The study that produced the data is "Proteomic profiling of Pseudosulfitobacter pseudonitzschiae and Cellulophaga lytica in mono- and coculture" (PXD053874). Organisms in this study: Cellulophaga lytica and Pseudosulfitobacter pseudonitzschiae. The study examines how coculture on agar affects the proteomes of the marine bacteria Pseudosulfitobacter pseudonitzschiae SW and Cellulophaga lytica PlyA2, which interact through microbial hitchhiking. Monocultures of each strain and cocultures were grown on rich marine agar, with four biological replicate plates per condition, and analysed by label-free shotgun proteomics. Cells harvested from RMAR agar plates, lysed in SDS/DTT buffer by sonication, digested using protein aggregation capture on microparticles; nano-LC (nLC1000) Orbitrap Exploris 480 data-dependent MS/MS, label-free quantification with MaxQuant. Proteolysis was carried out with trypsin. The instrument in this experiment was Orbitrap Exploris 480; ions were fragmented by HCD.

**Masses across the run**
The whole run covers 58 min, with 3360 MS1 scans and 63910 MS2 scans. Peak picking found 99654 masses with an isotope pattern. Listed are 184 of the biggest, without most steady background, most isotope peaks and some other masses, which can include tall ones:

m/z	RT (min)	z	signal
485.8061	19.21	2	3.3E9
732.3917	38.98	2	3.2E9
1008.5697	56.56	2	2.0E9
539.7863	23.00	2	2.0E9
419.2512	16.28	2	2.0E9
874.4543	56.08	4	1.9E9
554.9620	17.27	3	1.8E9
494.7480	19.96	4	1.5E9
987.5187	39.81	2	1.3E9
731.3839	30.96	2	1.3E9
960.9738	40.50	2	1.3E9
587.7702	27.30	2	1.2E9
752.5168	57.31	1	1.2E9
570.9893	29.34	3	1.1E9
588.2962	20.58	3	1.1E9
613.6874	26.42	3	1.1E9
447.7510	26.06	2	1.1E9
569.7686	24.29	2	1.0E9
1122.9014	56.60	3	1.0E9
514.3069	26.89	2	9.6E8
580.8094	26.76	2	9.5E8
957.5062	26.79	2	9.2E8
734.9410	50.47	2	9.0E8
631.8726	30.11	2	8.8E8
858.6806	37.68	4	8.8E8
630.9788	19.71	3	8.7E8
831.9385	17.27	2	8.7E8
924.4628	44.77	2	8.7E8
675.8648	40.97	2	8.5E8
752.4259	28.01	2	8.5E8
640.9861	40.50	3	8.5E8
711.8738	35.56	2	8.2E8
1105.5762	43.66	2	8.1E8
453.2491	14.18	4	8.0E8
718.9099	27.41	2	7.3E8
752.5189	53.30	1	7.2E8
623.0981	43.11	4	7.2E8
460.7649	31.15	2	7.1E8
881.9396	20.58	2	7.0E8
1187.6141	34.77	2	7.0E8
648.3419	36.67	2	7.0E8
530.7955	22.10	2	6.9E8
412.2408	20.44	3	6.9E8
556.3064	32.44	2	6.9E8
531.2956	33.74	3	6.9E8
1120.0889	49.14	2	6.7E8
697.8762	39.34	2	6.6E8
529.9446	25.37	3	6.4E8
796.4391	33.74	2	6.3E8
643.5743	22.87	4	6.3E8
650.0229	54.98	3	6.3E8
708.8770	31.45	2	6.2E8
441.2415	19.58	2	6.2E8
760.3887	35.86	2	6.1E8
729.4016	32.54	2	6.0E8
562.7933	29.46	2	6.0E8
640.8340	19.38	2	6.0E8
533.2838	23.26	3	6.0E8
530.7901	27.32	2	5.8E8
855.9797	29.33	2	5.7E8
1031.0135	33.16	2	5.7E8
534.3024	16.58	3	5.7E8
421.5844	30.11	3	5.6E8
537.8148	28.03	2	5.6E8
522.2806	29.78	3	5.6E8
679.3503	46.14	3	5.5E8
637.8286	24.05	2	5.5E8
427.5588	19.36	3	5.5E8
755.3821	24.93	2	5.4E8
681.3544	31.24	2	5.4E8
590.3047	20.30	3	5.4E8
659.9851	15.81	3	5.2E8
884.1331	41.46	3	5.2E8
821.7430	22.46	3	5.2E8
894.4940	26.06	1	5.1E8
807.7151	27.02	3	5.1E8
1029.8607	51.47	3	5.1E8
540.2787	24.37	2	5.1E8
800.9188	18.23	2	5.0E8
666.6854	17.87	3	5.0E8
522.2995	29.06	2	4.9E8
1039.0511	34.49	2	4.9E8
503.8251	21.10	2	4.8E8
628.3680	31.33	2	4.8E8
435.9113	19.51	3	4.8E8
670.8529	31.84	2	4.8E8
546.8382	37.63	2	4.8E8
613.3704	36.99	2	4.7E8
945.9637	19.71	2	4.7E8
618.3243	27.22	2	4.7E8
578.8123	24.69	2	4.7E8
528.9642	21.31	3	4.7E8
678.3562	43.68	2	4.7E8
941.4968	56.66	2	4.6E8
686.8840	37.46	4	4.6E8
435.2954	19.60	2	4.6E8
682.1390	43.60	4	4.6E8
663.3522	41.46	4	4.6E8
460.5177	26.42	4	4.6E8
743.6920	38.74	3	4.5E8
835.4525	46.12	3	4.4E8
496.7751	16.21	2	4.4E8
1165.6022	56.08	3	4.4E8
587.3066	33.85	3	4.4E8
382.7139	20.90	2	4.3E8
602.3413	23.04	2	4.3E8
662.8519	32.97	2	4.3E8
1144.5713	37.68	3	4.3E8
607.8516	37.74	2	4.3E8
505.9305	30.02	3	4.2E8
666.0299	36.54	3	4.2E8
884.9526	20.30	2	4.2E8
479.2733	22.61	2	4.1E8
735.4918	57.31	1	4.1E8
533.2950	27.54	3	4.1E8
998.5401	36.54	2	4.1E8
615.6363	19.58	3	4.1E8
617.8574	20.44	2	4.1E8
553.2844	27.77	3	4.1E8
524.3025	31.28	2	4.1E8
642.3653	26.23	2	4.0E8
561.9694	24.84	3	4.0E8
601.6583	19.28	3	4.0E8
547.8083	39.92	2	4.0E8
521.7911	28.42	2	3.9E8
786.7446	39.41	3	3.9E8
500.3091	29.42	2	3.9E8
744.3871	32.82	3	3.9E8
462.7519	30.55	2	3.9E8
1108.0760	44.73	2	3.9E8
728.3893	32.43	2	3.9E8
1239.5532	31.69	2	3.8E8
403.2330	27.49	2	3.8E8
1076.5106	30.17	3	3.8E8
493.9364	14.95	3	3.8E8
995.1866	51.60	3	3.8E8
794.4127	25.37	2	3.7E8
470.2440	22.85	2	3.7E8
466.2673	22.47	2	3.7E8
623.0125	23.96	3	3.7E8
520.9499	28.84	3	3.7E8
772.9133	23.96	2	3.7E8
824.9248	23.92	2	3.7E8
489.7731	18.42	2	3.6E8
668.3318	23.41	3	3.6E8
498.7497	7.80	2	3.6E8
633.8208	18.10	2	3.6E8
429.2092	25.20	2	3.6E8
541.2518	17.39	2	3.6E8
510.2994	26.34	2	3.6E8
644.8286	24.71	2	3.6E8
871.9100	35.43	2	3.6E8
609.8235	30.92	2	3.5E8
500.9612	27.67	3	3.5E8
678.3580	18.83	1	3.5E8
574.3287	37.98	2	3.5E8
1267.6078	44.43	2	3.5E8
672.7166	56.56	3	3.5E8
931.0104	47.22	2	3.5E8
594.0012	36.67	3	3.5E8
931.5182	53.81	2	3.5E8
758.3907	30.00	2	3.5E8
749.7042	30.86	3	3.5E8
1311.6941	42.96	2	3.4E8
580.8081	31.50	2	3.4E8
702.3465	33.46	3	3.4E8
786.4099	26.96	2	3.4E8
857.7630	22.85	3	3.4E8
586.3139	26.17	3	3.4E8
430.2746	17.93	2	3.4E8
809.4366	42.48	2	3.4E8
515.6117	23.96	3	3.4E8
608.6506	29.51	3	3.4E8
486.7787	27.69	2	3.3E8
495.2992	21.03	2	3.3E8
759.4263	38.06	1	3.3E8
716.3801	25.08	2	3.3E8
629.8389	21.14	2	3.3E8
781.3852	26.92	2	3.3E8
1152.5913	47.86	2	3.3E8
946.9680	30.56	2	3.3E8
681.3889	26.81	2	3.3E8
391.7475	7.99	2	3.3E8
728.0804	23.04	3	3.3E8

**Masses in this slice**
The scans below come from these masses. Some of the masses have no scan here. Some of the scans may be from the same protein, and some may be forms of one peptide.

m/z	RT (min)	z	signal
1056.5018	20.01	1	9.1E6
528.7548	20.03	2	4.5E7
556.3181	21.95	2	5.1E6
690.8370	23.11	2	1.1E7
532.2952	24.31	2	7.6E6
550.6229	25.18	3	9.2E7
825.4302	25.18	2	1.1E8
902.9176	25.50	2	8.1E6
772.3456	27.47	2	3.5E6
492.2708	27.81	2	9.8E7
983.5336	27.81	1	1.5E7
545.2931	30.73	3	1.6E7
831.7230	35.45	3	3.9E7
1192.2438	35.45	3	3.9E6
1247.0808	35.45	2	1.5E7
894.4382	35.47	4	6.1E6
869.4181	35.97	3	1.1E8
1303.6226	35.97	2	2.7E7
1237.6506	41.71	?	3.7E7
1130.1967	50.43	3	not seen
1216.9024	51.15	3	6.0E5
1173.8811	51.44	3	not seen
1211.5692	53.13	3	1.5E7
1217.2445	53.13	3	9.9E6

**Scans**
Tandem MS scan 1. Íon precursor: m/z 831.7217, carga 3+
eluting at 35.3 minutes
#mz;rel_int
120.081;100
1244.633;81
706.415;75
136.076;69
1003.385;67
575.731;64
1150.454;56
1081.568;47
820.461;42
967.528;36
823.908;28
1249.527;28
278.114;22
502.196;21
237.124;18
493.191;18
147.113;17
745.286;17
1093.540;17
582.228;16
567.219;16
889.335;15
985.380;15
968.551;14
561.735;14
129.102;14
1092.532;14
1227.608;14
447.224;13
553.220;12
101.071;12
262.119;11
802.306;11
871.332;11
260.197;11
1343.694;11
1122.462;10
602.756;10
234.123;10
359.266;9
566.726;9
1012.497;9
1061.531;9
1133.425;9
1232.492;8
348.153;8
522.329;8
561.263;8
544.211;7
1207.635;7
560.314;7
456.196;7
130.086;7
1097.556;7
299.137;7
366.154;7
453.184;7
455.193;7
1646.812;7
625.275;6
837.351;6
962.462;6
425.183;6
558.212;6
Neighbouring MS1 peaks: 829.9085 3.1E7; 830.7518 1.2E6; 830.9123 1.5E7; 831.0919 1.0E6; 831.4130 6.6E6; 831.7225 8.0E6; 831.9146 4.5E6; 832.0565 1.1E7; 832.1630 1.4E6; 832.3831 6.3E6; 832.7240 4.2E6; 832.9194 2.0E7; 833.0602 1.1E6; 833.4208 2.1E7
Likeliest peptide: NNHSEYGSNFVYNFNPSYVIK, high, 99%
Protein: TonB-dependent receptor plug (Celly_0153, F0RGG3)
Annotated peaks: y1 (147.11); y2 (260.20); y3 (359.27); y4 (522.33); y6 (706.42); y7 (820.46); y8 (967.53); y9 (1081.57); y10 (1244.63); y11 (1343.69); b3 (366.15); b4 (453.18); b5 (582.23); b6 (745.29); b7 (802.31); b8 (889.34); b9 (1003.39); b9²⁺ (502.20); b10 (1150.45); b10²⁺ (575.73); b11 (1249.53); b11²⁺ (625.28); b14²⁺ (837.35); y1-H2O (129.10); y1-NH3 (130.09); y10-NH3 (1227.61); b8-H2O (871.33); b9-H2O (985.38); b9-H2O²⁺ (493.19); b10-NH3 (1133.43); b10-H2O²⁺ (566.73); b10-NH3²⁺ (567.22); b11-NH3 (1232.49); a10 (1122.46); internal NF-CO (234.12); internal NF (262.12); internal YN (278.11); internal NPS (299.14); internal PSY (348.15); internal YNF (425.18); internal PSYV (447.22); immonium F (120.08); immonium Y (136.08)

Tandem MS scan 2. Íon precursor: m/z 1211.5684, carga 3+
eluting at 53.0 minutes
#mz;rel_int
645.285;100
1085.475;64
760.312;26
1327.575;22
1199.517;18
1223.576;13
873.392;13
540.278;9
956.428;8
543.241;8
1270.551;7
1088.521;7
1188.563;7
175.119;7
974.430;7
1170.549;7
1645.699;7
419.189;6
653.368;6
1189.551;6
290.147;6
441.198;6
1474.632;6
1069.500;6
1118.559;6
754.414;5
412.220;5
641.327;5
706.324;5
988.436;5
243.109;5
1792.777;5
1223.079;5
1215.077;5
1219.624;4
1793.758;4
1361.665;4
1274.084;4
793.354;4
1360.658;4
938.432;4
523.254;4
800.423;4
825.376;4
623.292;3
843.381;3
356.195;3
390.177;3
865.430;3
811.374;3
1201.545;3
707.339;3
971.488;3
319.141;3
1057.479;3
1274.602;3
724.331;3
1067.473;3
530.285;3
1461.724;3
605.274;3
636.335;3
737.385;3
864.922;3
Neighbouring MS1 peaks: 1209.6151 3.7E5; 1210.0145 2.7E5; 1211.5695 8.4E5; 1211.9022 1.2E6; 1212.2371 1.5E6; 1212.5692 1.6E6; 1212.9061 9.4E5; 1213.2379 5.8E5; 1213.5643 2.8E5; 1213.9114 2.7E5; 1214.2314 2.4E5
Likeliest peptide: LMGSYATSYITPSLNQLFGNFGANPDLDPEEDR, high, 99%
Protein: TonB-dependent receptor plug (Celly_0153, F0RGG3)
Annotated peaks: y1 (175.12); y2 (290.15); y3 (419.19); y5 (645.29); y6 (760.31); y7 (873.39); y9 (1085.48); y9²⁺ (543.24); y10 (1199.52); y11 (1270.55); y12 (1327.58); y13 (1474.63); y15 (1645.70); y16 (1792.78); y22²⁺ (1223.08); b6 (623.29); b7 (724.33); b8 (811.37); b9 (974.43); b11 (1188.56); y9-H2O (1067.47); b6-H2O (605.27); b7-H2O (706.32); b8-H2O (793.35); b9-H2O (956.43); b10-H2O (1069.50); b11-H2O (1170.55); internal NQ (243.11); internal FGN (319.14); internal LNQ (356.20); internal NFGA (390.18); internal PSLN (412.22); internal PDLD (441.20); internal PSLNQ (540.28); y22²⁺ iso1 (1223.58)

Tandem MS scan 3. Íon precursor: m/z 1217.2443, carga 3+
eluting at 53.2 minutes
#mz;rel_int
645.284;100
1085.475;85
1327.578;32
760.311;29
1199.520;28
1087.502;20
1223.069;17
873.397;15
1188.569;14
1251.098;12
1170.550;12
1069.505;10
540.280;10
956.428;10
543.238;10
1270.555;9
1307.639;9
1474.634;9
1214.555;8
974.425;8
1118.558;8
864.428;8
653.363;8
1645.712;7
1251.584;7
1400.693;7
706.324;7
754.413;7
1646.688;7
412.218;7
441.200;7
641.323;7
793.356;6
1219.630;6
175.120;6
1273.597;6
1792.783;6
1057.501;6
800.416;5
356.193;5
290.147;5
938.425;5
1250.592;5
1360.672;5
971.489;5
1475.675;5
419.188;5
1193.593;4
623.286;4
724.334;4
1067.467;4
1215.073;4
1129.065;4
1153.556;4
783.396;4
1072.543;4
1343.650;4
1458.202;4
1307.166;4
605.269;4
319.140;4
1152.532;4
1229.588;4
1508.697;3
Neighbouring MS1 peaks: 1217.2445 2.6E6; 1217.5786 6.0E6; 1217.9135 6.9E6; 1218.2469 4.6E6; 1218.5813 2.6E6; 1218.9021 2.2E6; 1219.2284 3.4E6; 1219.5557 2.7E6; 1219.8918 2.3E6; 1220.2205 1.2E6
Likeliest peptide: LMGSYATSYITP(+15.99)SLNQLFGNFGANPDLDPEEDR picked at isotope +1, fairly high, 90%
Protein: TonB-dependent receptor plug (Celly_0153, F0RGG3)
Annotated peaks: y1 (175.12); y2 (290.15); y3 (419.19); y5 (645.28); y6 (760.31); y7 (873.40); y9 (1085.48); y9²⁺ (543.24); y10 (1199.52); y11 (1270.56); y12 (1327.58); y13 (1474.63); y15 (1645.71); y16 (1792.78); b6 (623.29); b7 (724.33); b9 (974.43); b10 (1087.50); b11 (1188.57); y9-H2O (1067.47); b6-H2O (605.27); b7-H2O (706.32); b8-H2O (793.36); b9-H2O (956.43); b10-H2O (1069.51); b11-H2O (1170.55); internal FGN (319.14); internal LNQ (356.19); internal PDLD (441.20)

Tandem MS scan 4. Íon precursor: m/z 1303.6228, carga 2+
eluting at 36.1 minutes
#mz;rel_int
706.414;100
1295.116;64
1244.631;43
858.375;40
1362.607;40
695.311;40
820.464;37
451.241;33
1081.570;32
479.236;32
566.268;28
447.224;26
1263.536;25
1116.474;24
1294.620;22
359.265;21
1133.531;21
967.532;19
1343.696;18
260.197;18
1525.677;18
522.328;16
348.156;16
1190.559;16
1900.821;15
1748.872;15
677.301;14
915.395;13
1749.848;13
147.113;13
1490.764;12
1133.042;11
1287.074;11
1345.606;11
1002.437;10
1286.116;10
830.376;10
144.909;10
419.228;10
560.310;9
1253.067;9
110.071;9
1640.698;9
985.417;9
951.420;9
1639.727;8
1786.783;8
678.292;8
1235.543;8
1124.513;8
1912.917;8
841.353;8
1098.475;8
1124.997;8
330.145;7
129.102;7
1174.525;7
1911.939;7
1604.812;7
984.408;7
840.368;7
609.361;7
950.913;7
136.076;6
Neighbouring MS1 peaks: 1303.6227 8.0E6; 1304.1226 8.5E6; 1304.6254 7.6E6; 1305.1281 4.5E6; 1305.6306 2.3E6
Compared with scan 1, this peptide measures about 113.09 Da heavier. Shared peaks include that scan's y3, y4, y6, y7, y8, y9, y10 and y11. Moved by the same mass: that scan's b3 to 479.24 (b4 here), b4 to 566.27 (b5 here), b5 to 695.31 (b6 here), b6 to 858.38 (b7 here), b7 to 915.40 (b8 here).
Likeliest peptide: LNNHSEYGSNFVYNFNPSYVIK, high, 99%
Protein: TonB-dependent receptor plug (Celly_0153, F0RGG3)
Annotated peaks: y1 (147.11); y2 (260.20); y3 (359.27); y4 (522.33); y5 (609.36); y6 (706.41); y7 (820.46); y8 (967.53); y9 (1081.57); y10 (1244.63); y11 (1343.70); y12 (1490.76); y13 (1604.81); y15 (1748.87); y16 (1911.94); y19²⁺ (1133.04); b4 (479.24); b5 (566.27); b6 (695.31); b7 (858.38); b8 (915.40); b9 (1002.44); b10 (1116.47); b11 (1263.54); b12 (1362.61); b13 (1525.68); b14 (1639.73); b15 (1786.78); b16 (1900.82); b16²⁺ (950.91); y1-H2O (129.10); y19-NH3²⁺ (1124.51); b6-H2O (677.30); b6-NH3 (678.29); b7-H2O (840.37); b7-NH3 (841.35); b9-H2O (984.41); a4 (451.24); a7 (830.38); a11 (1235.54); prec-H2O²⁺ (1294.62); prec-NH3²⁺ (1295.12); internal PSY-H2O (330.15); internal PSY (348.16); internal PSYV (447.22); internal PSYVI (560.31); immonium H (110.07); immonium Y (136.08); b16²⁺ iso1 (951.42)

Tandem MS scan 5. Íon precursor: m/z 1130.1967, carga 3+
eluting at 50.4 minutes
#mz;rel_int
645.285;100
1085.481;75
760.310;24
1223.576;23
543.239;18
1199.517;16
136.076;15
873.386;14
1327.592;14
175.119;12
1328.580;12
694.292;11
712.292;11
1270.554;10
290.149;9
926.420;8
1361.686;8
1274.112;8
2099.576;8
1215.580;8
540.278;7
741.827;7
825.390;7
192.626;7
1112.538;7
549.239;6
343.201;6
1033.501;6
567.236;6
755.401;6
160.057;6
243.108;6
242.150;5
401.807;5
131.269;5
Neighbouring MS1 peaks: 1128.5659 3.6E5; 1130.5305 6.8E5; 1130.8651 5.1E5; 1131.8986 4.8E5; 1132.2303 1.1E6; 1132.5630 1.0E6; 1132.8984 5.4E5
Relative to scan 2, this peptide measures about 244.12 Da lighter. The peaks in common include that scan's y5, y6, y7, y9, y9²⁺, y10, y11 and y12.
Likeliest peptide: GSYATSYITPSLNQLFGNFGANPDLDPEEDR, fairly high, 90%
Protein: TonB-dependent receptor plug (Celly_0153, F0RGG3)
Annotated peaks: y1 (175.12); y2 (290.15); y5 (645.29); y6 (760.31); y7 (873.39); y9 (1085.48); y9²⁺ (543.24); y10 (1199.52); y11 (1270.55); y12 (1327.59); b6 (567.24); b6-H2O (549.24); b7-H2O (712.29); b8-H2O (825.39); b9-H2O (926.42); b12-H2O (1223.58); internal QL (242.15); internal NQ (243.11); internal PSLNQ (540.28); immonium Y (136.08)

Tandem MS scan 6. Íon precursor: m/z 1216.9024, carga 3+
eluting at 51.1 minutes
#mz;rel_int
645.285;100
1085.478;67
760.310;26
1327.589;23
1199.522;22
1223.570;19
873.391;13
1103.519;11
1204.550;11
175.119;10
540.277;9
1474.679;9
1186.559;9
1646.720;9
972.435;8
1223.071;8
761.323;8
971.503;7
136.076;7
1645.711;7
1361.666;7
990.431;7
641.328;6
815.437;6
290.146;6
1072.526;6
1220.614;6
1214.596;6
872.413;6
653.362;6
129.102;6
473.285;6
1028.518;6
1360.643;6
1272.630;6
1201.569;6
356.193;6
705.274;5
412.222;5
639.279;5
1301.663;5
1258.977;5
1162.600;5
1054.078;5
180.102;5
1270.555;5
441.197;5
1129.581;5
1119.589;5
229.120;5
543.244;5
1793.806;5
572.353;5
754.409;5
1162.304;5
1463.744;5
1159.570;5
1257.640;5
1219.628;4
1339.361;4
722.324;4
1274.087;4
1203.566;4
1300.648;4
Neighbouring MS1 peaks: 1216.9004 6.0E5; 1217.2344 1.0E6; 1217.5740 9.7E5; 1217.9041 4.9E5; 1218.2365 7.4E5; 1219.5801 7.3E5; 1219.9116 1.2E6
Relative to scan 2, the neutral mass is about 16.00 Da heavier. The peaks in common include that scan's y7, y9, y9²⁺, y10, y11, y12, y15 and y22²⁺. Shifted by that mass: that scan's b6 to 639.28, b9 to 990.43, b11 to 1204.55.
Likeliest peptide: LM(+15.99)GSYATSYITPSLNQLFGNFGANPDLDPEEDR, fairly high, 90%
Protein: TonB-dependent receptor plug (Celly_0153, F0RGG3)
Annotated peaks: y1 (175.12); y2 (290.15); y5 (645.29); y6 (760.31); y7 (873.39); y9 (1085.48); y9²⁺ (543.24); y10 (1199.52); y11 (1270.56); y12 (1327.59); y15 (1645.71); y22²⁺ (1223.07); b6 (639.28); b9 (990.43); b10 (1103.52); b11 (1204.55); b7-H2O (722.32); b11-H2O (1186.56); internal DL (229.12); internal LNQ (356.19); internal PSLN (412.22); internal PDLD (441.20); internal PSLNQ (540.28); internal PSLNQL (653.36); immonium Y (136.08); y22²⁺ iso1 (1223.57); y15 iso1 (1646.72)

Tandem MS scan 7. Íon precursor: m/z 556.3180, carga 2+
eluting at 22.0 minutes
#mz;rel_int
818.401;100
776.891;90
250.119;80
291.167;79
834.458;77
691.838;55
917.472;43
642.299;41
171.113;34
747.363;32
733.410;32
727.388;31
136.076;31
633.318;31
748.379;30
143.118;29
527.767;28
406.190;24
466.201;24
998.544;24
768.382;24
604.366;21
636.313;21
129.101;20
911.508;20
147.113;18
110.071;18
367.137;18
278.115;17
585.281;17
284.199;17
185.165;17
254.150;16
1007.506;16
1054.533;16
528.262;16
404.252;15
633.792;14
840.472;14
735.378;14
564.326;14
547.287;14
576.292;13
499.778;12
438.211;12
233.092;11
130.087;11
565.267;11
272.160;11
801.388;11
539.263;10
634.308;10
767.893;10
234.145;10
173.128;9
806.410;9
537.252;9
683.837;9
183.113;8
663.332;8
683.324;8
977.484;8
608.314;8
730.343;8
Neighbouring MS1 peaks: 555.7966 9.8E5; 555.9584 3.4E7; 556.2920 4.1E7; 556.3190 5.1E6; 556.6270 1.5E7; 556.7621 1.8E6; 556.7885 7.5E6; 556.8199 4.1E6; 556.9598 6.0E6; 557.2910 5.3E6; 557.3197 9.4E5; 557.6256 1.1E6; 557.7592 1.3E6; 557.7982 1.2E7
Likeliest peptide: ISALYFNRK, fairly high, 90%
Protein: TonB-dependent receptor plug (Celly_0153, F0RGG3)
Annotated peaks: y1 (147.11); y4 (564.33); y5 (727.39); y6 (840.47); y7 (911.51); y8 (998.54); y8²⁺ (499.78); b3 (272.16); y1-H2O (129.10); y1-NH3 (130.09); b2-H2O (183.11); b3-H2O (254.15); a2 (173.13); immonium Y (136.08)
Looks chimeric with: LGLVNDHVANGGLDGSK/3 at m/z 555.96, with b2 (171.11); y2 (234.15); b3 (284.20); y3 (291.17); y4 (406.19); y7 (633.32); y8 (747.36); y9 (818.40); y10 (917.47); y11 (1054.53)

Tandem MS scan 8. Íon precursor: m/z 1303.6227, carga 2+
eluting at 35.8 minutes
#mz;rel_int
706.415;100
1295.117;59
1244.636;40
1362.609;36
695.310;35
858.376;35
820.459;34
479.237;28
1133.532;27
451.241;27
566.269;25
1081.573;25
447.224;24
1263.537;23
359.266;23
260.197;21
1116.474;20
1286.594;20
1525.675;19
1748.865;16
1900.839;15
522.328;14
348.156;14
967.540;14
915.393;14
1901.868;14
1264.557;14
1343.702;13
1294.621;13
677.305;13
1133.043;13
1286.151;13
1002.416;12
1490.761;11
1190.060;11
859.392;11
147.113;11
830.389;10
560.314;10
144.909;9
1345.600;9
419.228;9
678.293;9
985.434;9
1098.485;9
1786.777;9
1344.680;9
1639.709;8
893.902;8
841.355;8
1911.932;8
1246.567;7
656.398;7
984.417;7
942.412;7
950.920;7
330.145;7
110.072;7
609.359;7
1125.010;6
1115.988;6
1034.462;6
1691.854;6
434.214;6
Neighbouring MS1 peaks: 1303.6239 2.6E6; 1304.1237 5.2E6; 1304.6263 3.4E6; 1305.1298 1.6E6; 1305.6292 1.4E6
The same precursor as scan 4 and at about the same time. The peaks in common include that scan's y8, y9, y10, y11, y12, y15, y16 and y19²⁺.
Likeliest peptide: LNNHSEYGSNFVYNFNPSYVIK, high, 99%
Protein: TonB-dependent receptor plug (Celly_0153, F0RGG3)
Annotated peaks: y1 (147.11); y2 (260.20); y3 (359.27); y4 (522.33); y5 (609.36); y6 (706.42); y7 (820.46); y8 (967.54); y9 (1081.57); y10 (1244.64); y11 (1343.70); y12 (1490.76); y14 (1691.85); y15 (1748.87); y16 (1911.93); y19²⁺ (1133.04); y20²⁺ (1190.06); b4 (479.24); b5 (566.27); b6 (695.31); b7 (858.38); b8 (915.39); b9 (1002.42); b10 (1116.47); b11 (1263.54); b12 (1362.61); b13 (1525.68); b14 (1639.71); b15 (1786.78); b15²⁺ (893.90); b16 (1900.84); b16²⁺ (950.92); b6-H2O (677.31); b6-NH3 (678.29); b7-NH3 (841.36); b9-H2O (984.42); b12-NH3 (1345.60); b16-NH3²⁺ (942.41); b18-NH3²⁺ (1034.46); b19-NH3²⁺ (1115.99); a4 (451.24); prec-H2O²⁺ (1294.62); prec-NH3²⁺ (1295.12); internal PSY-H2O (330.15); internal PSY (348.16); internal PSYV (447.22); immonium H (110.07)

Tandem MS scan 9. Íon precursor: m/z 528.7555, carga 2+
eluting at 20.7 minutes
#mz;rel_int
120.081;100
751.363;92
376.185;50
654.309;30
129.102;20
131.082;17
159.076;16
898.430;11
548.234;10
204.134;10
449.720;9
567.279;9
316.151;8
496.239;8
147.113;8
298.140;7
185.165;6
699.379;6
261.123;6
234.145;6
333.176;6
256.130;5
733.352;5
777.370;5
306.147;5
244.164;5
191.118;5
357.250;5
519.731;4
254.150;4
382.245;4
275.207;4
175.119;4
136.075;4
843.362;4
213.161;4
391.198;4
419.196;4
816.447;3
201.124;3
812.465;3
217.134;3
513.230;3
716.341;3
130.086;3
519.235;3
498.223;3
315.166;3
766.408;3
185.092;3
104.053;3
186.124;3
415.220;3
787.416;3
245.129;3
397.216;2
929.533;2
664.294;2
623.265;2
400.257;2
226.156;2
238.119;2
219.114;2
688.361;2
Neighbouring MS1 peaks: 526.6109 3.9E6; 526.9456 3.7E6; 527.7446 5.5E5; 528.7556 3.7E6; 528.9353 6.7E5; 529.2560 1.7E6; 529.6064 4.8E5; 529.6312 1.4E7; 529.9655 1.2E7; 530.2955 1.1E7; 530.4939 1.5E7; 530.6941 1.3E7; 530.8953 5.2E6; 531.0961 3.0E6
Likeliest peptide: SAFPSAYEGK, high, 99%
Protein: TonB-dependent receptor plug (Celly_0153, F0RGG3)
Annotated peaks: y1 (147.11); y2 (204.13); y3 (333.18); y4 (496.24); y5 (567.28); y6 (654.31); y7 (751.36); y7²⁺ (376.19); y8 (898.43); y8²⁺ (449.72); b2 (159.08); b3 (306.15); y1-H2O (129.10); y1-NH3 (130.09); y2-H2O (186.12); y3-H2O (315.17); y3-NH3 (316.15); y7-H2O (733.35); a2 (131.08); internal PS (185.09); internal AF-CO (191.12); internal FP-CO (217.13); internal AF (219.11); internal PSA-H2O (238.12); internal FP (245.13); internal PSA (256.13); internal PSAY (419.20); internal PSAYE (548.23); immonium F (120.08); immonium Y (136.08)

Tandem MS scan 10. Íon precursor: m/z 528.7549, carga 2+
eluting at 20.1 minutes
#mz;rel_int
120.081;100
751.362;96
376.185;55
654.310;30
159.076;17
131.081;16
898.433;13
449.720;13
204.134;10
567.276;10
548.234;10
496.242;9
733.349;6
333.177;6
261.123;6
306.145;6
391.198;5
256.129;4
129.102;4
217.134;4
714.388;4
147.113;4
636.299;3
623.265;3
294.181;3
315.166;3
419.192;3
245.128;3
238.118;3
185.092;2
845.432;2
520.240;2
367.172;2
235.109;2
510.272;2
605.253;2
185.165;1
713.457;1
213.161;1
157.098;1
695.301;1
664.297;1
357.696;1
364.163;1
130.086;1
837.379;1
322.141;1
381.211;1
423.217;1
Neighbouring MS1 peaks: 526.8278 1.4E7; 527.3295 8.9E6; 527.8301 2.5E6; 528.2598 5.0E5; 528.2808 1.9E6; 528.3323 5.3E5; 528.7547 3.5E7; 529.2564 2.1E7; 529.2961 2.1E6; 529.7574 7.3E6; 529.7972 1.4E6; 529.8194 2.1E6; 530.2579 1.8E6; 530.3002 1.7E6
The same precursor as scan 9. Recurring here: scan 9's y3, y4, y5, y6, y7, y7²⁺, y8 and y8²⁺.
Likeliest peptide: SAFPSAYEGK, high, 99%
Protein: TonB-dependent receptor plug (Celly_0153, F0RGG3)
Annotated peaks: y1 (147.11); y2 (204.13); y3 (333.18); y4 (496.24); y5 (567.28); y6 (654.31); y7 (751.36); y7²⁺ (376.19); y8 (898.43); y8²⁺ (449.72); b2 (159.08); b3 (306.15); y1-H2O (129.10); y1-NH3 (130.09); y3-H2O (315.17); y6-H2O (636.30); y7-H2O (733.35); a2 (131.08); prec-NH3²⁺ (520.24); internal PS-CO (157.10); internal PS (185.09); internal FP-CO (217.13); internal AY (235.11); internal PSA-H2O (238.12); internal FP (245.13); internal PSA (256.13); internal SAY (322.14); internal PSAY (419.19); internal PSAYE (548.23); internal PSAYEG (605.25); immonium F (120.08)

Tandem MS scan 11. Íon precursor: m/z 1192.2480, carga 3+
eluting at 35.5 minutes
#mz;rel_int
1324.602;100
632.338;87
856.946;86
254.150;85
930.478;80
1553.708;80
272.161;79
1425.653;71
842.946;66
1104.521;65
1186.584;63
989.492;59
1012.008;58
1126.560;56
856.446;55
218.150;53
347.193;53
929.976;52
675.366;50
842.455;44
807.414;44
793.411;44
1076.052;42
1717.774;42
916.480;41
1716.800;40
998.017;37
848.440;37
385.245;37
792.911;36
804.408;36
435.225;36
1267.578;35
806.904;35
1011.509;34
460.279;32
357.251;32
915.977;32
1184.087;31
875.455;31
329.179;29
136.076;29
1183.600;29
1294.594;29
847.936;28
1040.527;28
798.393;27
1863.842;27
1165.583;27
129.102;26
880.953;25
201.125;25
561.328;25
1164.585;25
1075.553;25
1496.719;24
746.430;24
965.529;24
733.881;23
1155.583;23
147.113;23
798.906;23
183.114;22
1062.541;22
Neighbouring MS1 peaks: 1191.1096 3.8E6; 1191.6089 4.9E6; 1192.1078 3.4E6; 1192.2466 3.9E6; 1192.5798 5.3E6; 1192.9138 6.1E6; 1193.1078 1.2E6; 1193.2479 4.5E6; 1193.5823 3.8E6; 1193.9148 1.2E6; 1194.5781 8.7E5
Likeliest peptide: ISALYFNRKEENFVFYGATGYDNAENTIEAK, high, 99%
Protein: TonB-dependent receptor plug (Celly_0153, F0RGG3)
Annotated peaks: y1 (147.11); y2 (218.15); y3 (347.19); y4 (460.28); y5 (561.33); y6 (675.37); y7 (804.41); y8 (875.46); y9 (989.49); y10 (1104.52); y11 (1267.58); y12 (1324.60); y13 (1425.65); y15 (1553.71); y16 (1716.80); y17 (1863.84); b2 (201.13); b3 (272.16); b4 (385.25); b8 (965.53); b13²⁺ (806.90); b14²⁺ (856.45); b15²⁺ (929.98); b16²⁺ (1011.51); b18²⁺ (1075.55); y1-H2O (129.10); y3-H2O (329.18); b2-H2O (183.11); b3-H2O (254.15); b13-NH3²⁺ (798.39); b14-NH3²⁺ (847.94); a4 (357.25); prec-NH3³⁺ (1186.58); internal SALY (435.23); immonium Y (136.08); b14-NH3²⁺ iso1 (848.44); b14²⁺ iso1 (856.95); b15²⁺ iso1 (930.48); b16²⁺ iso1 (1012.01); b18²⁺ iso1 (1076.05)

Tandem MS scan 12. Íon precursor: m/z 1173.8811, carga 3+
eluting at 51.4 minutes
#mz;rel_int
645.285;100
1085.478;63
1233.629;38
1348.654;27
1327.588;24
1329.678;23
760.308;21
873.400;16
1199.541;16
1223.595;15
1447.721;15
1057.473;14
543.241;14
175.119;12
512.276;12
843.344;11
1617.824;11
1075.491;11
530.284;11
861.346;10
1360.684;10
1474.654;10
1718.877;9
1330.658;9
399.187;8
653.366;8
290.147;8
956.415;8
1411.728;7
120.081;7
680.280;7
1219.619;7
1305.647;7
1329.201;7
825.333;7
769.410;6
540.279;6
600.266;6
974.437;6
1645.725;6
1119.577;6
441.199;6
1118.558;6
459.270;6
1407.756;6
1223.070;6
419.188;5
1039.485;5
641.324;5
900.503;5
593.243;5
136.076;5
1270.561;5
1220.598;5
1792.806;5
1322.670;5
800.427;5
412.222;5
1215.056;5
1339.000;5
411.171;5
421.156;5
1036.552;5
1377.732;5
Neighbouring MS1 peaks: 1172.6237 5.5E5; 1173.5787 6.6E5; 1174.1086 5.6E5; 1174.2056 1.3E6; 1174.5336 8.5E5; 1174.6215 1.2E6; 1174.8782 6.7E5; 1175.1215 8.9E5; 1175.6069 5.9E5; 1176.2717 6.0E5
Against scan 2, this peptide measures about 113.06 Da lighter. The peaks in common include that scan's y9²⁺, y10, y11, y12, y13, y15, y16 and y22²⁺. Shifted by that mass: scan 2's b11 to 1075.49 (b10 here).
Likeliest peptide: MGSYATSYITPSLNQLFGNFGANPDLDPEEDR, fairly high, 90%
Protein: TonB-dependent receptor plug (Celly_0153, F0RGG3)
Annotated peaks: y1 (175.12); y2 (290.15); y3 (419.19); y5 (645.29); y6 (760.31); y7 (873.40); y9 (1085.48); y9²⁺ (543.24); y10 (1199.54); y10²⁺ (600.27); y11 (1270.56); y12 (1327.59); y13 (1474.65); y15 (1645.73); y16 (1792.81); y22²⁺ (1223.07); b8 (861.35); b9 (974.44); b10 (1075.49); b4-H2O (421.16); b6-H2O (593.24); b7-H2O (680.28); b8-H2O (843.34); b9-H2O (956.42); b10-H2O (1057.47); internal PSLN (412.22); internal PDLD (441.20); internal PSLNQ (540.28); internal PSLNQL (653.37); immonium F (120.08); immonium Y (136.08)

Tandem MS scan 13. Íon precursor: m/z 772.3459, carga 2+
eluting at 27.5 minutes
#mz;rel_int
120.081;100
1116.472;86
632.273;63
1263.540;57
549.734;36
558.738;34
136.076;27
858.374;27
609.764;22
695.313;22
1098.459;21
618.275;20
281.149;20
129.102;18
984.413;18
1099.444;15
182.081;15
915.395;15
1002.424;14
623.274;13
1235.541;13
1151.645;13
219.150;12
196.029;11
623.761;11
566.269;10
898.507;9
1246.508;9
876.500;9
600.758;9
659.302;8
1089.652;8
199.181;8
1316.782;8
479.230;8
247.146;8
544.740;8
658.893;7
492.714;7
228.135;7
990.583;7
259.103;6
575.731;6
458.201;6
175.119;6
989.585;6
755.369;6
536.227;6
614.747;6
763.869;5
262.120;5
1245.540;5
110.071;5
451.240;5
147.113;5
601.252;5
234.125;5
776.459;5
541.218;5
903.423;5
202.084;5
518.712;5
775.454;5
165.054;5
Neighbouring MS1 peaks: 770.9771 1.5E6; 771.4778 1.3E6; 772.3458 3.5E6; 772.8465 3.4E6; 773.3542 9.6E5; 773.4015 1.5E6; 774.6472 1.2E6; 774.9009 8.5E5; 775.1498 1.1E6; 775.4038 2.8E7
Relative to scan 8, this peptide measures about 1062.55 Da lighter. Shared peaks include that scan's b5, b6, b7, b8, b9, b10 and b11. Moved by the same mass: scan 8's y10 to 182.08 (y1 here), y11 to 281.15 (y2 here).
Likeliest peptide: LNNHSEYGSNFVY, high, 99%
Protein: TonB-dependent receptor plug (Celly_0153, F0RGG3)
Annotated peaks: y1 (182.08); y2 (281.15); b2 (228.14); b5 (566.27); b6 (695.31); b7 (858.37); b8 (915.40); b8²⁺ (458.20); b9 (1002.42); b10 (1116.47); b10²⁺ (558.74); b11 (1263.54); b11²⁺ (632.27); b9-H2O (984.41); b9-H2O²⁺ (492.71); b10-H2O (1098.46); b10-NH3 (1099.44); b10-H2O²⁺ (549.73); b11-H2O (1245.54); b11-NH3 (1246.51); b11-H2O²⁺ (623.27); b11-NH3²⁺ (623.76); a11 (1235.54); internal SN (202.08); internal FV-CO (219.15); internal NF-CO (234.13); internal FV (247.15); internal GSN (259.10); internal NF (262.12); immonium H (110.07); immonium F (120.08); immonium Y (136.08)

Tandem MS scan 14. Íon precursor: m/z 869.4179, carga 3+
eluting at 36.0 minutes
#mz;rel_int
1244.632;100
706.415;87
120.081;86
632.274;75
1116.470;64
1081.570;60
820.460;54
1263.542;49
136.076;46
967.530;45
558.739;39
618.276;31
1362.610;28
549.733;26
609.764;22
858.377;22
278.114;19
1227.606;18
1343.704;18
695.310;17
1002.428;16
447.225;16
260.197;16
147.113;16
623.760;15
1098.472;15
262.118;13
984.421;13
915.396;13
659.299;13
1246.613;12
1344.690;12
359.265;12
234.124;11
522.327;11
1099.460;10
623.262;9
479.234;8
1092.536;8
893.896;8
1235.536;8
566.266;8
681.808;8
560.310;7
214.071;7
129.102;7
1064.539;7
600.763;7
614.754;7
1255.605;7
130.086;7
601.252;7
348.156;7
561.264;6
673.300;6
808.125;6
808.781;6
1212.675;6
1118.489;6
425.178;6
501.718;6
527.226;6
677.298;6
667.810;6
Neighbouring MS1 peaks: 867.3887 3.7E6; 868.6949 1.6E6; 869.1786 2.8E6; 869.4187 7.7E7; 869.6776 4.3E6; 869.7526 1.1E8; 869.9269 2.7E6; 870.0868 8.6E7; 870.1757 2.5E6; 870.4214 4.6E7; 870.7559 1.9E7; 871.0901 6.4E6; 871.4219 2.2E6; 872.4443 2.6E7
Same neutral mass as scan 4, in a different charge state and at about the same time. The peaks in common include that scan's y3, y4, y6, y7, y8, y9, y10 and y11.
Likeliest peptide: LNNHSEYGSNFVYNFNPSYVIK, high, 99%
Protein: TonB-dependent receptor plug (Celly_0153, F0RGG3)
Annotated peaks: y1 (147.11); y2 (260.20); y3 (359.27); y4 (522.33); y6 (706.42); y7 (820.46); y8 (967.53); y9 (1081.57); y10 (1244.63); y11 (1343.70); b4 (479.23); b5 (566.27); b6 (695.31); b6²⁺ (348.16); b7 (858.38); b8 (915.40); b9 (1002.43); b9²⁺ (501.72); b10 (1116.47); b10²⁺ (558.74); b11 (1263.54); b11²⁺ (632.27); b12 (1362.61); b12²⁺ (681.81); b15²⁺ (893.90); y1-H2O (129.10); y1-NH3 (130.09); y9-NH3 (1064.54); y10-NH3 (1227.61); b6-H2O (677.30); b9-H2O (984.42); b10-H2O²⁺ (549.73); b11-H2O²⁺ (623.26); b11-NH3²⁺ (623.76); b12-NH3²⁺ (673.30); internal NF-CO (234.12); internal NF (262.12); internal YN (278.11); internal PSYV (447.23); internal PSYVI (560.31); immonium F (120.08); immonium Y (136.08)

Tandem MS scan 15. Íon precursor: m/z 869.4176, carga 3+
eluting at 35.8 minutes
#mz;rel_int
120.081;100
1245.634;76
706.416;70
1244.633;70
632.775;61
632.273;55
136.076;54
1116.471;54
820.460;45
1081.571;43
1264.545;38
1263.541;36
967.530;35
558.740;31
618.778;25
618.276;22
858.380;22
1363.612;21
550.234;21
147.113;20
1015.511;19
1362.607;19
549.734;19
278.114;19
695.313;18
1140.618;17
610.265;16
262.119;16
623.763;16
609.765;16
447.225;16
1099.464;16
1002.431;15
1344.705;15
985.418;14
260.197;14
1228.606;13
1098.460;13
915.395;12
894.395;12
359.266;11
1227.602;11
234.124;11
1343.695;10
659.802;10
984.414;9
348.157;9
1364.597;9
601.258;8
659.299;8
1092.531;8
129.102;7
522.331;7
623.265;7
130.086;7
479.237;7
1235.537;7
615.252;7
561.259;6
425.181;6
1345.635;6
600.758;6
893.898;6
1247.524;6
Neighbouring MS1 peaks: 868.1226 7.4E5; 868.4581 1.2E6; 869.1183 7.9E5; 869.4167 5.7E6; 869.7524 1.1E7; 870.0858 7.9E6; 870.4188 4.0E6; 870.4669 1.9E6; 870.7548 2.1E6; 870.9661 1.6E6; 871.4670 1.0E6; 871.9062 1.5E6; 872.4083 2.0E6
Same neutral mass as scan 4, at another charge and at about the same time. Shared peaks include scan 4's y3, y4, y6, y7, y8, y9, y10 and y11.
Likeliest peptide: LNNHSEYGSNFVYNFNPSYVIK, high, 99%
Protein: TonB-dependent receptor plug (Celly_0153, F0RGG3)
Annotated peaks: y1 (147.11); y2 (260.20); y3 (359.27); y4 (522.33); y6 (706.42); y7 (820.46); y8 (967.53); y9 (1081.57); y10 (1244.63); y11 (1343.70); b4 (479.24); b6 (695.31); b6²⁺ (348.16); b7 (858.38); b8 (915.40); b9 (1002.43); b10 (1116.47); b10²⁺ (558.74); b11 (1263.54); b11²⁺ (632.27); b12 (1362.61); b15²⁺ (893.90); y1-H2O (129.10); y1-NH3 (130.09); y10-NH3 (1227.60); b9-H2O (984.41); b10-H2O (1098.46); b10-H2O²⁺ (549.73); b11-H2O²⁺ (623.27); b11-NH3²⁺ (623.76); internal NF-CO (234.12); internal NF (262.12); internal YN (278.11); internal YNF (425.18); internal PSYV (447.23); immonium F (120.08); immonium Y (136.08); b10-H2O²⁺ iso1 (550.23); b11²⁺ iso1 (632.78); b15²⁺ iso1 (894.40); b10-H2O iso1 (1099.46); y10-NH3 iso1 (1228.61); y10 iso1 (1245.63); b11 iso1 (1264.55); y11 iso1 (1344.71); b12 iso1 (1363.61)

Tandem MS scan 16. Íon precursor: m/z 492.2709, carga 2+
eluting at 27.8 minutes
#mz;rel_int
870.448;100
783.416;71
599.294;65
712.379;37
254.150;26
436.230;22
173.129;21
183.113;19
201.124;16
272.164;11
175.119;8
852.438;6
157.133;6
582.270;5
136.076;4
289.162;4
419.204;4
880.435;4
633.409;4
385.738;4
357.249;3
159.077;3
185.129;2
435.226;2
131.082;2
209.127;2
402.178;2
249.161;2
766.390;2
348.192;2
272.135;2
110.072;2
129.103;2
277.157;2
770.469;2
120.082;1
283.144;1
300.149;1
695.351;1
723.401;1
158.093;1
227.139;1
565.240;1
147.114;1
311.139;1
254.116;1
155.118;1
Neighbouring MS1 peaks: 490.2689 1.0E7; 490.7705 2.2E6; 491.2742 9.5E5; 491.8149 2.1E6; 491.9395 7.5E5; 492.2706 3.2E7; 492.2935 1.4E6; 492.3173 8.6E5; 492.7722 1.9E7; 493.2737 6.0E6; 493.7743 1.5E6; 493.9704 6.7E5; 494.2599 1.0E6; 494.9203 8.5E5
Relative to scan 7, this peptide measures about 128.09 Da lighter. The peaks in common include that scan's b3. Shifted by that mass: scan 7's y4 to 436.23 (y3 here), y5 to 599.29 (y4 here), y6 to 712.38 (y5 here), y7 to 783.42 (y6 here), y8 to 870.45 (y7 here).
Likeliest peptide: ISALYFNR, high, 99%
Protein: TonB-dependent receptor plug (Celly_0153, F0RGG3)
Annotated peaks: y1 (175.12); y2 (289.16); y3 (436.23); y4 (599.29); y4²⁺ (300.15); y5 (712.38); y6 (783.42); y7 (870.45); b2 (201.12); b3 (272.16); y1-NH3 (158.09); y2-NH3 (272.14); y3-NH3 (419.20); y4-NH3 (582.27); y5-NH3 (695.35); y6-NH3 (766.39); y7-H2O (852.44); b2-H2O (183.11); b3-H2O (254.15); a2 (173.13); internal SA-CO (131.08); internal AL-CO (157.13); internal SA (159.08); internal AL (185.13); internal LY-CO (249.16); internal LY (277.16); internal YF-CO (283.14); internal YF (311.14); internal ALY (348.19); internal SALY (435.23); immonium F (120.08); immonium Y (136.08)

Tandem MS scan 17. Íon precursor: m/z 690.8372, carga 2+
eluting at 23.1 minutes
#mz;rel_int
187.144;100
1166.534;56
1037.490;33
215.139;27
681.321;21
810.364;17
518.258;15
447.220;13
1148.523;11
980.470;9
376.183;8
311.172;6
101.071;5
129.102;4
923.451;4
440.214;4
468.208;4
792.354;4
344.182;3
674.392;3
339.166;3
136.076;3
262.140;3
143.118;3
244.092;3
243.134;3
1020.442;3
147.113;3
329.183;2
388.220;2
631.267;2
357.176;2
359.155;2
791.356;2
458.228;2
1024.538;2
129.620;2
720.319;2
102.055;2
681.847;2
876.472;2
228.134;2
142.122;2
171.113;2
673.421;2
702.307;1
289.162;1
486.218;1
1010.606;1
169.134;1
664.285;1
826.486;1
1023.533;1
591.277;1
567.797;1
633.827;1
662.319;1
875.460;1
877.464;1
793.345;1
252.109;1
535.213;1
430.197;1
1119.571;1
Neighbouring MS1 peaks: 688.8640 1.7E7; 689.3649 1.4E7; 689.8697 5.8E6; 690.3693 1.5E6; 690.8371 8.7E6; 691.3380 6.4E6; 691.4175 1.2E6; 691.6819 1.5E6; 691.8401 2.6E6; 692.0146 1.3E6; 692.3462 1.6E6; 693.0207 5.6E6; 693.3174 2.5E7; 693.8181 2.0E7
Likeliest peptide: TIEGGLEYAANDK, high, 99%
Protein: TonB-dependent receptor plug (Celly_0153, F0RGG3)
Annotated peaks: y1 (147.11); y2 (262.14); y3 (376.18); y4 (447.22); y5 (518.26); y6 (681.32); y7 (810.36); y8 (923.45); y9 (980.47); y10 (1037.49); y11 (1166.53); b2 (215.14); b3 (344.18); b5 (458.23); y1-H2O (129.10); y3-NH3 (359.16); y4-NH3 (430.20); y7-H2O (792.35); y11-H2O (1148.52); b5-H2O (440.21); a2 (187.14); internal GL-CO (143.12); internal GL (171.11); internal GGL (228.13); internal IE (243.13); internal EGG (244.09); internal IEGG (357.18); immonium E (102.06); immonium Y (136.08)

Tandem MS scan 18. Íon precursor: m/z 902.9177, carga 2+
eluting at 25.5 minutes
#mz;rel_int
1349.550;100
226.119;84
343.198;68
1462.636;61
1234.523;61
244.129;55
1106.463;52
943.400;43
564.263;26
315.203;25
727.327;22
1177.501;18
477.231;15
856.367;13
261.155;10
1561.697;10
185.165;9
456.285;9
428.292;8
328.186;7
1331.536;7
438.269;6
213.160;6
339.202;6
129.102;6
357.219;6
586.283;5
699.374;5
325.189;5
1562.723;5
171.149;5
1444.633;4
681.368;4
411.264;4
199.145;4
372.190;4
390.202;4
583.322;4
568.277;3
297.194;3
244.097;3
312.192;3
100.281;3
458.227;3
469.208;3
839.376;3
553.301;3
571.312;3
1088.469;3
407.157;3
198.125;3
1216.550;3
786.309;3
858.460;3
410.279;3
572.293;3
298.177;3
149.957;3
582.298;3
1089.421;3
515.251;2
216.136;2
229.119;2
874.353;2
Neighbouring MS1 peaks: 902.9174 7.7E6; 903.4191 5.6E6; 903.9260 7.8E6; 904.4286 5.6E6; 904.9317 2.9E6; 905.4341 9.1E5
Likeliest peptide: GSVVIN(+0.98)GAYSEYSSENK, high, 99%
Protein: TonB-dependent receptor plug (Celly_0153, F0RGG3)
Annotated peaks: y2 (261.16); y3 (390.20); y4 (477.23); y5 (564.26); y6 (727.33); y7 (856.37); y8 (943.40); y9 (1106.46); y10 (1177.50); y11 (1234.52); y12 (1349.55); y13 (1462.64); y14 (1561.70); b3 (244.13); b4 (343.20); b5 (456.29); b6 (571.31); b8 (699.37); y1-H2O (129.10); y3-H2O (372.19); y12-H2O (1331.54); y13-H2O (1444.63); b3-H2O (226.12); b4-H2O (325.19); b5-H2O (438.27); b6-H2O (553.30); a3 (216.14); a4 (315.20); internal VV-CO (171.15); internal VI-CO (185.17); internal VV (199.15); internal VI (213.16); internal IN(+0.98) (229.12); internal VIN(+0.98) (328.19); internal N(+0.98)GAY (407.16)

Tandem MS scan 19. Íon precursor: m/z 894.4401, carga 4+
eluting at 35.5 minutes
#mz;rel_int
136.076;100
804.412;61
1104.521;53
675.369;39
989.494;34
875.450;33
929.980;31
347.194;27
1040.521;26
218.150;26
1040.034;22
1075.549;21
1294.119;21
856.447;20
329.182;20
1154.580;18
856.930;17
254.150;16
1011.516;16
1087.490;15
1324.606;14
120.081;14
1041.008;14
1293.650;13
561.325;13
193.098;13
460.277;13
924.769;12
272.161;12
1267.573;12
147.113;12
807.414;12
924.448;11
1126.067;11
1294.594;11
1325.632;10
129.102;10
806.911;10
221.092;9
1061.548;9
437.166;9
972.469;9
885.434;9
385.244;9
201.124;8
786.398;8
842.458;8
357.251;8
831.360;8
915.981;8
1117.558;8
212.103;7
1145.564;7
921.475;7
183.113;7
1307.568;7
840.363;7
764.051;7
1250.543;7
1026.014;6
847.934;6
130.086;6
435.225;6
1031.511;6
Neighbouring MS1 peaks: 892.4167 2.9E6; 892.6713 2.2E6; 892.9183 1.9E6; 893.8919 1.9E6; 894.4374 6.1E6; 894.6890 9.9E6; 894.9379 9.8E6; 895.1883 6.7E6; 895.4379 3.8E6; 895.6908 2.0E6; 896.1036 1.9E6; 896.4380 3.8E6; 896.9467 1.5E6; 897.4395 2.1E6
Same neutral mass as scan 11, in a different charge state and at about the same time. Shared peaks include that scan's y5, y6, y7, y8, y9, y10, y11 and y12.
Likeliest peptide: ISALYFNRKEENFVFYGATGYDNAENTIEAK, high, 99%
Protein: TonB-dependent receptor plug (Celly_0153, F0RGG3)
Annotated peaks: y1 (147.11); y2 (218.15); y3 (347.19); y4 (460.28); y5 (561.33); y6 (675.37); y7 (804.41); y8 (875.45); y9 (989.49); y10 (1104.52); y11 (1267.57); y12 (1324.61); b2 (201.12); b3 (272.16); b4 (385.24); b13²⁺ (806.91); b14²⁺ (856.45); b15²⁺ (929.98); b16²⁺ (1011.52); b18²⁺ (1075.55); b19²⁺ (1126.07); b20²⁺ (1154.58); b24³⁺ (924.45); y1-H2O (129.10); y1-NH3 (130.09); y3-H2O (329.18); y7-H2O (786.40); y9-NH3 (972.47); y10-NH3 (1087.49); y12-NH3 (1307.57); b2-H2O (183.11); b3-H2O (254.15); b14-NH3²⁺ (847.93); b15-NH3²⁺ (921.48); b17-NH3²⁺ (1031.51); b19-NH3²⁺ (1117.56); b20-H2O²⁺ (1145.56); a4 (357.25); internal YG-CO (193.10); internal YG (221.09); internal SALY (435.23); internal TGYD (437.17); immonium F (120.08); immonium Y (136.08); b13²⁺ iso1 (807.41)

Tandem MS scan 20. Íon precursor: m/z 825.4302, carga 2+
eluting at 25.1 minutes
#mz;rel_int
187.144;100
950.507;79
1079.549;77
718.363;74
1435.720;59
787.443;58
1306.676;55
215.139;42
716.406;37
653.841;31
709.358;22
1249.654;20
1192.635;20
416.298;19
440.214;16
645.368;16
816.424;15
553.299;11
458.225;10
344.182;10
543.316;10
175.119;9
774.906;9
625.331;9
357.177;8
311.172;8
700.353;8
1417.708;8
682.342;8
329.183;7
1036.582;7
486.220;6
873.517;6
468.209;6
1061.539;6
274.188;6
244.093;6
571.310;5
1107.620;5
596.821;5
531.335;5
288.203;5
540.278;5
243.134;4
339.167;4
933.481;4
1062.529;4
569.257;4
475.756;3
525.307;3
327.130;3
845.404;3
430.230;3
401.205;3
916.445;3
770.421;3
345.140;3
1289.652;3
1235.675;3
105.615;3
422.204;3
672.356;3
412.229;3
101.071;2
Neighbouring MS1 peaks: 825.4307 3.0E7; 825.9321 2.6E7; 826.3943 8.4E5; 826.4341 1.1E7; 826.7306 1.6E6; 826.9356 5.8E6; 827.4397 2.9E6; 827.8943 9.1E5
Relative to scan 17, this peptide measures about 269.19 Da heavier. The peaks in common include scan 17's b2, b3 and b5. Moved by the same mass: that scan's y1 to 416.30 (y3 here), y3 to 645.37 (y5 here), y4 to 716.41 (y6 here), y5 to 787.44 (y7 here), y6 to 950.51 (y8 here).
Likeliest peptide: TIEGGLEYAANDKLR, high, 99%
Protein: TonB-dependent receptor plug (Celly_0153, F0RGG3)
Annotated peaks: y1 (175.12); y2 (288.20); y3 (416.30); y5 (645.37); y6 (716.41); y7 (787.44); y8 (950.51); y8²⁺ (475.76); y9 (1079.55); y9²⁺ (540.28); y10 (1192.64); y10²⁺ (596.82); y11 (1249.65); y11²⁺ (625.33); y12 (1306.68); y12²⁺ (653.84); y13 (1435.72); y13²⁺ (718.36); y14²⁺ (774.91); b2 (215.14); b3 (344.18); b4 (401.21); b5 (458.23); b6 (571.31); b7 (700.35); y7-NH3 (770.42); y8-NH3 (933.48); y9-H2O (1061.54); y9-NH3 (1062.53); y12-NH3 (1289.65); y13-H2O (1417.71); y13-H2O²⁺ (709.36); b5-H2O (440.21); b6-H2O (553.30); b7-H2O (682.34); b8-H2O (845.40); b9-H2O (916.45); a2 (187.14); a5 (430.23); a6 (543.32); a7 (672.36); prec-H2O²⁺ (816.42); internal IE (243.13); internal EGG (244.09); internal IEGG (357.18)

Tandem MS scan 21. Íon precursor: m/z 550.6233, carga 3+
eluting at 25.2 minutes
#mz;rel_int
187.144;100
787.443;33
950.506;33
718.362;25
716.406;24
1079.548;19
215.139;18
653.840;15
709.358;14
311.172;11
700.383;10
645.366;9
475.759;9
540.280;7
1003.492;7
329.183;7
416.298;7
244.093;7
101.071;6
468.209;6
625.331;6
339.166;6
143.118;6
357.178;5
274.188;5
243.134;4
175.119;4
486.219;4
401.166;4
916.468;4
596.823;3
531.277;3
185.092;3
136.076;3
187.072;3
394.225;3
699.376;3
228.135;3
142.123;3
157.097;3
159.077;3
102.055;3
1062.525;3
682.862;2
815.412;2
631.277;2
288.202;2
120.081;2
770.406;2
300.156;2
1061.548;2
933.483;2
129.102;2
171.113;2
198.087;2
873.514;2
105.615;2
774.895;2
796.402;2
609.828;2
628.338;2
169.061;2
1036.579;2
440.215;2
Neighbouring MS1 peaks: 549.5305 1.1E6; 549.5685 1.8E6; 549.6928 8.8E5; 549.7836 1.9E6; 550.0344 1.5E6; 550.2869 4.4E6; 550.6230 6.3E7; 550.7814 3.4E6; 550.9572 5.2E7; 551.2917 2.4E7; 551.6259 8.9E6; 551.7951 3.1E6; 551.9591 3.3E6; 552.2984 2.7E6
Same neutral mass as scan 20, in a different charge state and at about the same time. The peaks in common include scan 20's y8, y8²⁺, y9, y9²⁺, y10²⁺, y11²⁺, y12²⁺ and y13²⁺.
Likeliest peptide: TIEGGLEYAANDKLR, high, 99%
Protein: TonB-dependent receptor plug (Celly_0153, F0RGG3)
Annotated peaks: y1 (175.12); y2 (288.20); y3 (416.30); y5 (645.37); y6 (716.41); y7 (787.44); y7²⁺ (394.23); y8 (950.51); y8²⁺ (475.76); y9 (1079.55); y9²⁺ (540.28); y10²⁺ (596.82); y11²⁺ (625.33); y12²⁺ (653.84); y13²⁺ (718.36); b2 (215.14); y5-NH3 (628.34); y6-NH3 (699.38); y8-NH3 (933.48); y9-NH3 (1062.53); y9-H2O²⁺ (531.28); y13-H2O²⁺ (709.36); b5-H2O (440.22); a2 (187.14); internal GL-CO (143.12); internal EG-CO (159.08); internal EG-H2O (169.06); internal GL (171.11); internal EG (187.07); internal GGL (228.14); internal IE (243.13); internal EGG (244.09); internal IEG (300.16); internal IEGG (357.18); immonium E (102.06); immonium Y (136.08)

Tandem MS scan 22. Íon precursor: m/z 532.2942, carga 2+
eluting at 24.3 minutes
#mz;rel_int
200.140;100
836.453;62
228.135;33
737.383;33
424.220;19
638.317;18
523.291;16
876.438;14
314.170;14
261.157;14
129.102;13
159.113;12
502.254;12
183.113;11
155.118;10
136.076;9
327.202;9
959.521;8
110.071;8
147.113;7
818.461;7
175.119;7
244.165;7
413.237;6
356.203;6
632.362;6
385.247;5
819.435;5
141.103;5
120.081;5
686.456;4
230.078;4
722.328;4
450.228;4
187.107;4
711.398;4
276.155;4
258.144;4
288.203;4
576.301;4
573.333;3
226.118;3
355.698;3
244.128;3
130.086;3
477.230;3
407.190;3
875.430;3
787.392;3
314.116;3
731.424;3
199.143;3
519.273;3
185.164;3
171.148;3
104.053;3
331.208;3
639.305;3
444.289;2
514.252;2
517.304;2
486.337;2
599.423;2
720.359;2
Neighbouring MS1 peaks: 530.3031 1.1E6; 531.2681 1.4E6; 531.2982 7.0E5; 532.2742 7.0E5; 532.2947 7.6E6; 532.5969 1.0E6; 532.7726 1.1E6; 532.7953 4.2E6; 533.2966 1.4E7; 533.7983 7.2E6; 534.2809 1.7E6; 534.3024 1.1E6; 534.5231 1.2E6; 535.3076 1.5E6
Likeliest peptide: NIVVDVYNK, high, 99%
Protein: TonB-dependent receptor plug (Celly_0153, F0RGG3)
Annotated peaks: y1 (147.11); y2 (261.16); y3 (424.22); y4 (523.29); y5 (638.32); y6 (737.38); y7 (836.45); b2 (228.14); b3 (327.20); y1-H2O (129.10); y1-NH3 (130.09); y2-NH3 (244.13); y3-NH3 (407.19); y6-NH3 (720.36); a2 (200.14); internal VV-CO (171.15); internal VV (199.14); internal VVD (314.17); internal VVDV (413.24); immonium Y (136.08)

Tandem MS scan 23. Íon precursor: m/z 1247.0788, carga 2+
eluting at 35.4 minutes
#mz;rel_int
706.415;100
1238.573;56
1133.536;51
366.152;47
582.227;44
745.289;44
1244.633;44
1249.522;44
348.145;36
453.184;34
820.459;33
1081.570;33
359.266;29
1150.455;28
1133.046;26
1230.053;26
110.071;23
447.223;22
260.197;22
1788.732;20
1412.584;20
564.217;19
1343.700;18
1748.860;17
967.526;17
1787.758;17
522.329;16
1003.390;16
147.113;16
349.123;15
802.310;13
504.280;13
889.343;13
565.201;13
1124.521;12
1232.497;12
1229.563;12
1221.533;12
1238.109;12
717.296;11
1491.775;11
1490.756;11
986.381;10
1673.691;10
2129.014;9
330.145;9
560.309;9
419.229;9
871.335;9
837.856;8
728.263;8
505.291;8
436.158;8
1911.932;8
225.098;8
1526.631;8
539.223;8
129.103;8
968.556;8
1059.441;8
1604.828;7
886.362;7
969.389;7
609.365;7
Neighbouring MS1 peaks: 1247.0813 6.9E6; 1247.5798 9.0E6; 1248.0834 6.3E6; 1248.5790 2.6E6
The same neutral mass as scan 1, at another charge and at about the same time. Shared peaks include that scan's y3, y4, y6, y7, y8, y9, y10 and y11.
Likeliest peptide: NNHSEYGSNFVYNFNPSYVIK, high, 99%
Protein: TonB-dependent receptor plug (Celly_0153, F0RGG3)
Annotated peaks: y1 (147.11); y2 (260.20); y3 (359.27); y4 (522.33); y5 (609.37); y6 (706.42); y7 (820.46); y8 (967.53); y9 (1081.57); y10 (1244.63); y11 (1343.70); y12 (1490.76); y15 (1748.86); y16 (1911.93); y19²⁺ (1133.05); b3 (366.15); b4 (453.18); b5 (582.23); b6 (745.29); b7 (802.31); b8 (889.34); b9 (1003.39); b10 (1150.46); b11 (1249.52); b12 (1412.58); b13 (1526.63); b14 (1673.69); b15 (1787.76); y1-H2O (129.10); y19-NH3²⁺ (1124.52); b3-H2O (348.15); b3-NH3 (349.12); b4-NH3 (436.16); b5-H2O (564.22); b5-NH3 (565.20); b6-NH3 (728.26); b8-H2O (871.34); b11-NH3 (1232.50); b18-NH3²⁺ (1059.44); a6 (717.30); a11 (1221.53); prec-NH3²⁺ (1238.57); internal HS (225.10); internal PSYV (447.22); internal YNFN (539.22); internal PSYVI (560.31); immonium H (110.07)

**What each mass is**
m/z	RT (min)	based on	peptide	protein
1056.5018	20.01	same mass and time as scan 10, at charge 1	SAFPSAYEGK	TonB-dependent receptor plug (F0RGG3)
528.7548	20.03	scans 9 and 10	SAFPSAYEGK	TonB-dependent receptor plug (F0RGG3)
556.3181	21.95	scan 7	ISALYFNRK	TonB-dependent receptor plug (F0RGG3)
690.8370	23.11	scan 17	TIEGGLEYAANDK	TonB-dependent receptor plug (F0RGG3)
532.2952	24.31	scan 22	NIVVDVYNK	TonB-dependent receptor plug (F0RGG3)
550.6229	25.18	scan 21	TIEGGLEYAANDKLR	TonB-dependent receptor plug (F0RGG3)
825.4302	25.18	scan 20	TIEGGLEYAANDKLR	TonB-dependent receptor plug (F0RGG3)
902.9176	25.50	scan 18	GSVVIN(+0.98)GAYSEYSSENK	TonB-dependent receptor plug (F0RGG3)
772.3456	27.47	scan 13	LNNHSEYGSNFVY	TonB-dependent receptor plug (F0RGG3)
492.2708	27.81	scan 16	ISALYFNR	TonB-dependent receptor plug (F0RGG3)
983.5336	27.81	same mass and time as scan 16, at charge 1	ISALYFNR	TonB-dependent receptor plug (F0RGG3)
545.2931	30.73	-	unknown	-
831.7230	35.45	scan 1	NNHSEYGSNFVYNFNPSYVIK	TonB-dependent receptor plug (F0RGG3)
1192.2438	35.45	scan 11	ISALYFNRKEENFVFYGATGYDNAENTIEAK	TonB-dependent receptor plug (F0RGG3)
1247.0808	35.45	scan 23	NNHSEYGSNFVYNFNPSYVIK	TonB-dependent receptor plug (F0RGG3)
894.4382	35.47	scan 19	ISALYFNRKEENFVFYGATGYDNAENTIEAK	TonB-dependent receptor plug (F0RGG3)
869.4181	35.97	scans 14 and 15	LNNHSEYGSNFVYNFNPSYVIK	TonB-dependent receptor plug (F0RGG3)
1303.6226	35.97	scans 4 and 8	LNNHSEYGSNFVYNFNPSYVIK	TonB-dependent receptor plug (F0RGG3)
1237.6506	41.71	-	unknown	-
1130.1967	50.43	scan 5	GSYATSYITPSLNQLFGNFGANPDLDPEEDR	TonB-dependent receptor plug (F0RGG3)
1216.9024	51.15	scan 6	LM(+15.99)GSYATSYITPSLNQLFGNFGANPDLDPEEDR	TonB-dependent receptor plug (F0RGG3)
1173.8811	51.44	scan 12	MGSYATSYITPSLNQLFGNFGANPDLDPEEDR	TonB-dependent receptor plug (F0RGG3)
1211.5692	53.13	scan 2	LMGSYATSYITPSLNQLFGNFGANPDLDPEEDR	TonB-dependent receptor plug (F0RGG3)
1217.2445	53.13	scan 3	LMGSYATSYITP(+15.99)SLNQLFGNFGANPDLDPEEDR picked at isotope +1	TonB-dependent receptor plug (F0RGG3)

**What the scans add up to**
- Scans 1, 2, 3, 4, 5, 6, 7, 8, 9, 10, 11, 12, 13, 14, 15, 16, 17, 18, 19, 20, 21, 22 and 23: 14 peptides of TonB-dependent receptor plug (Celly_0153, F0RGG3). These scans cover residues 295-330, 383-404 and 412-490 of its 621 residues.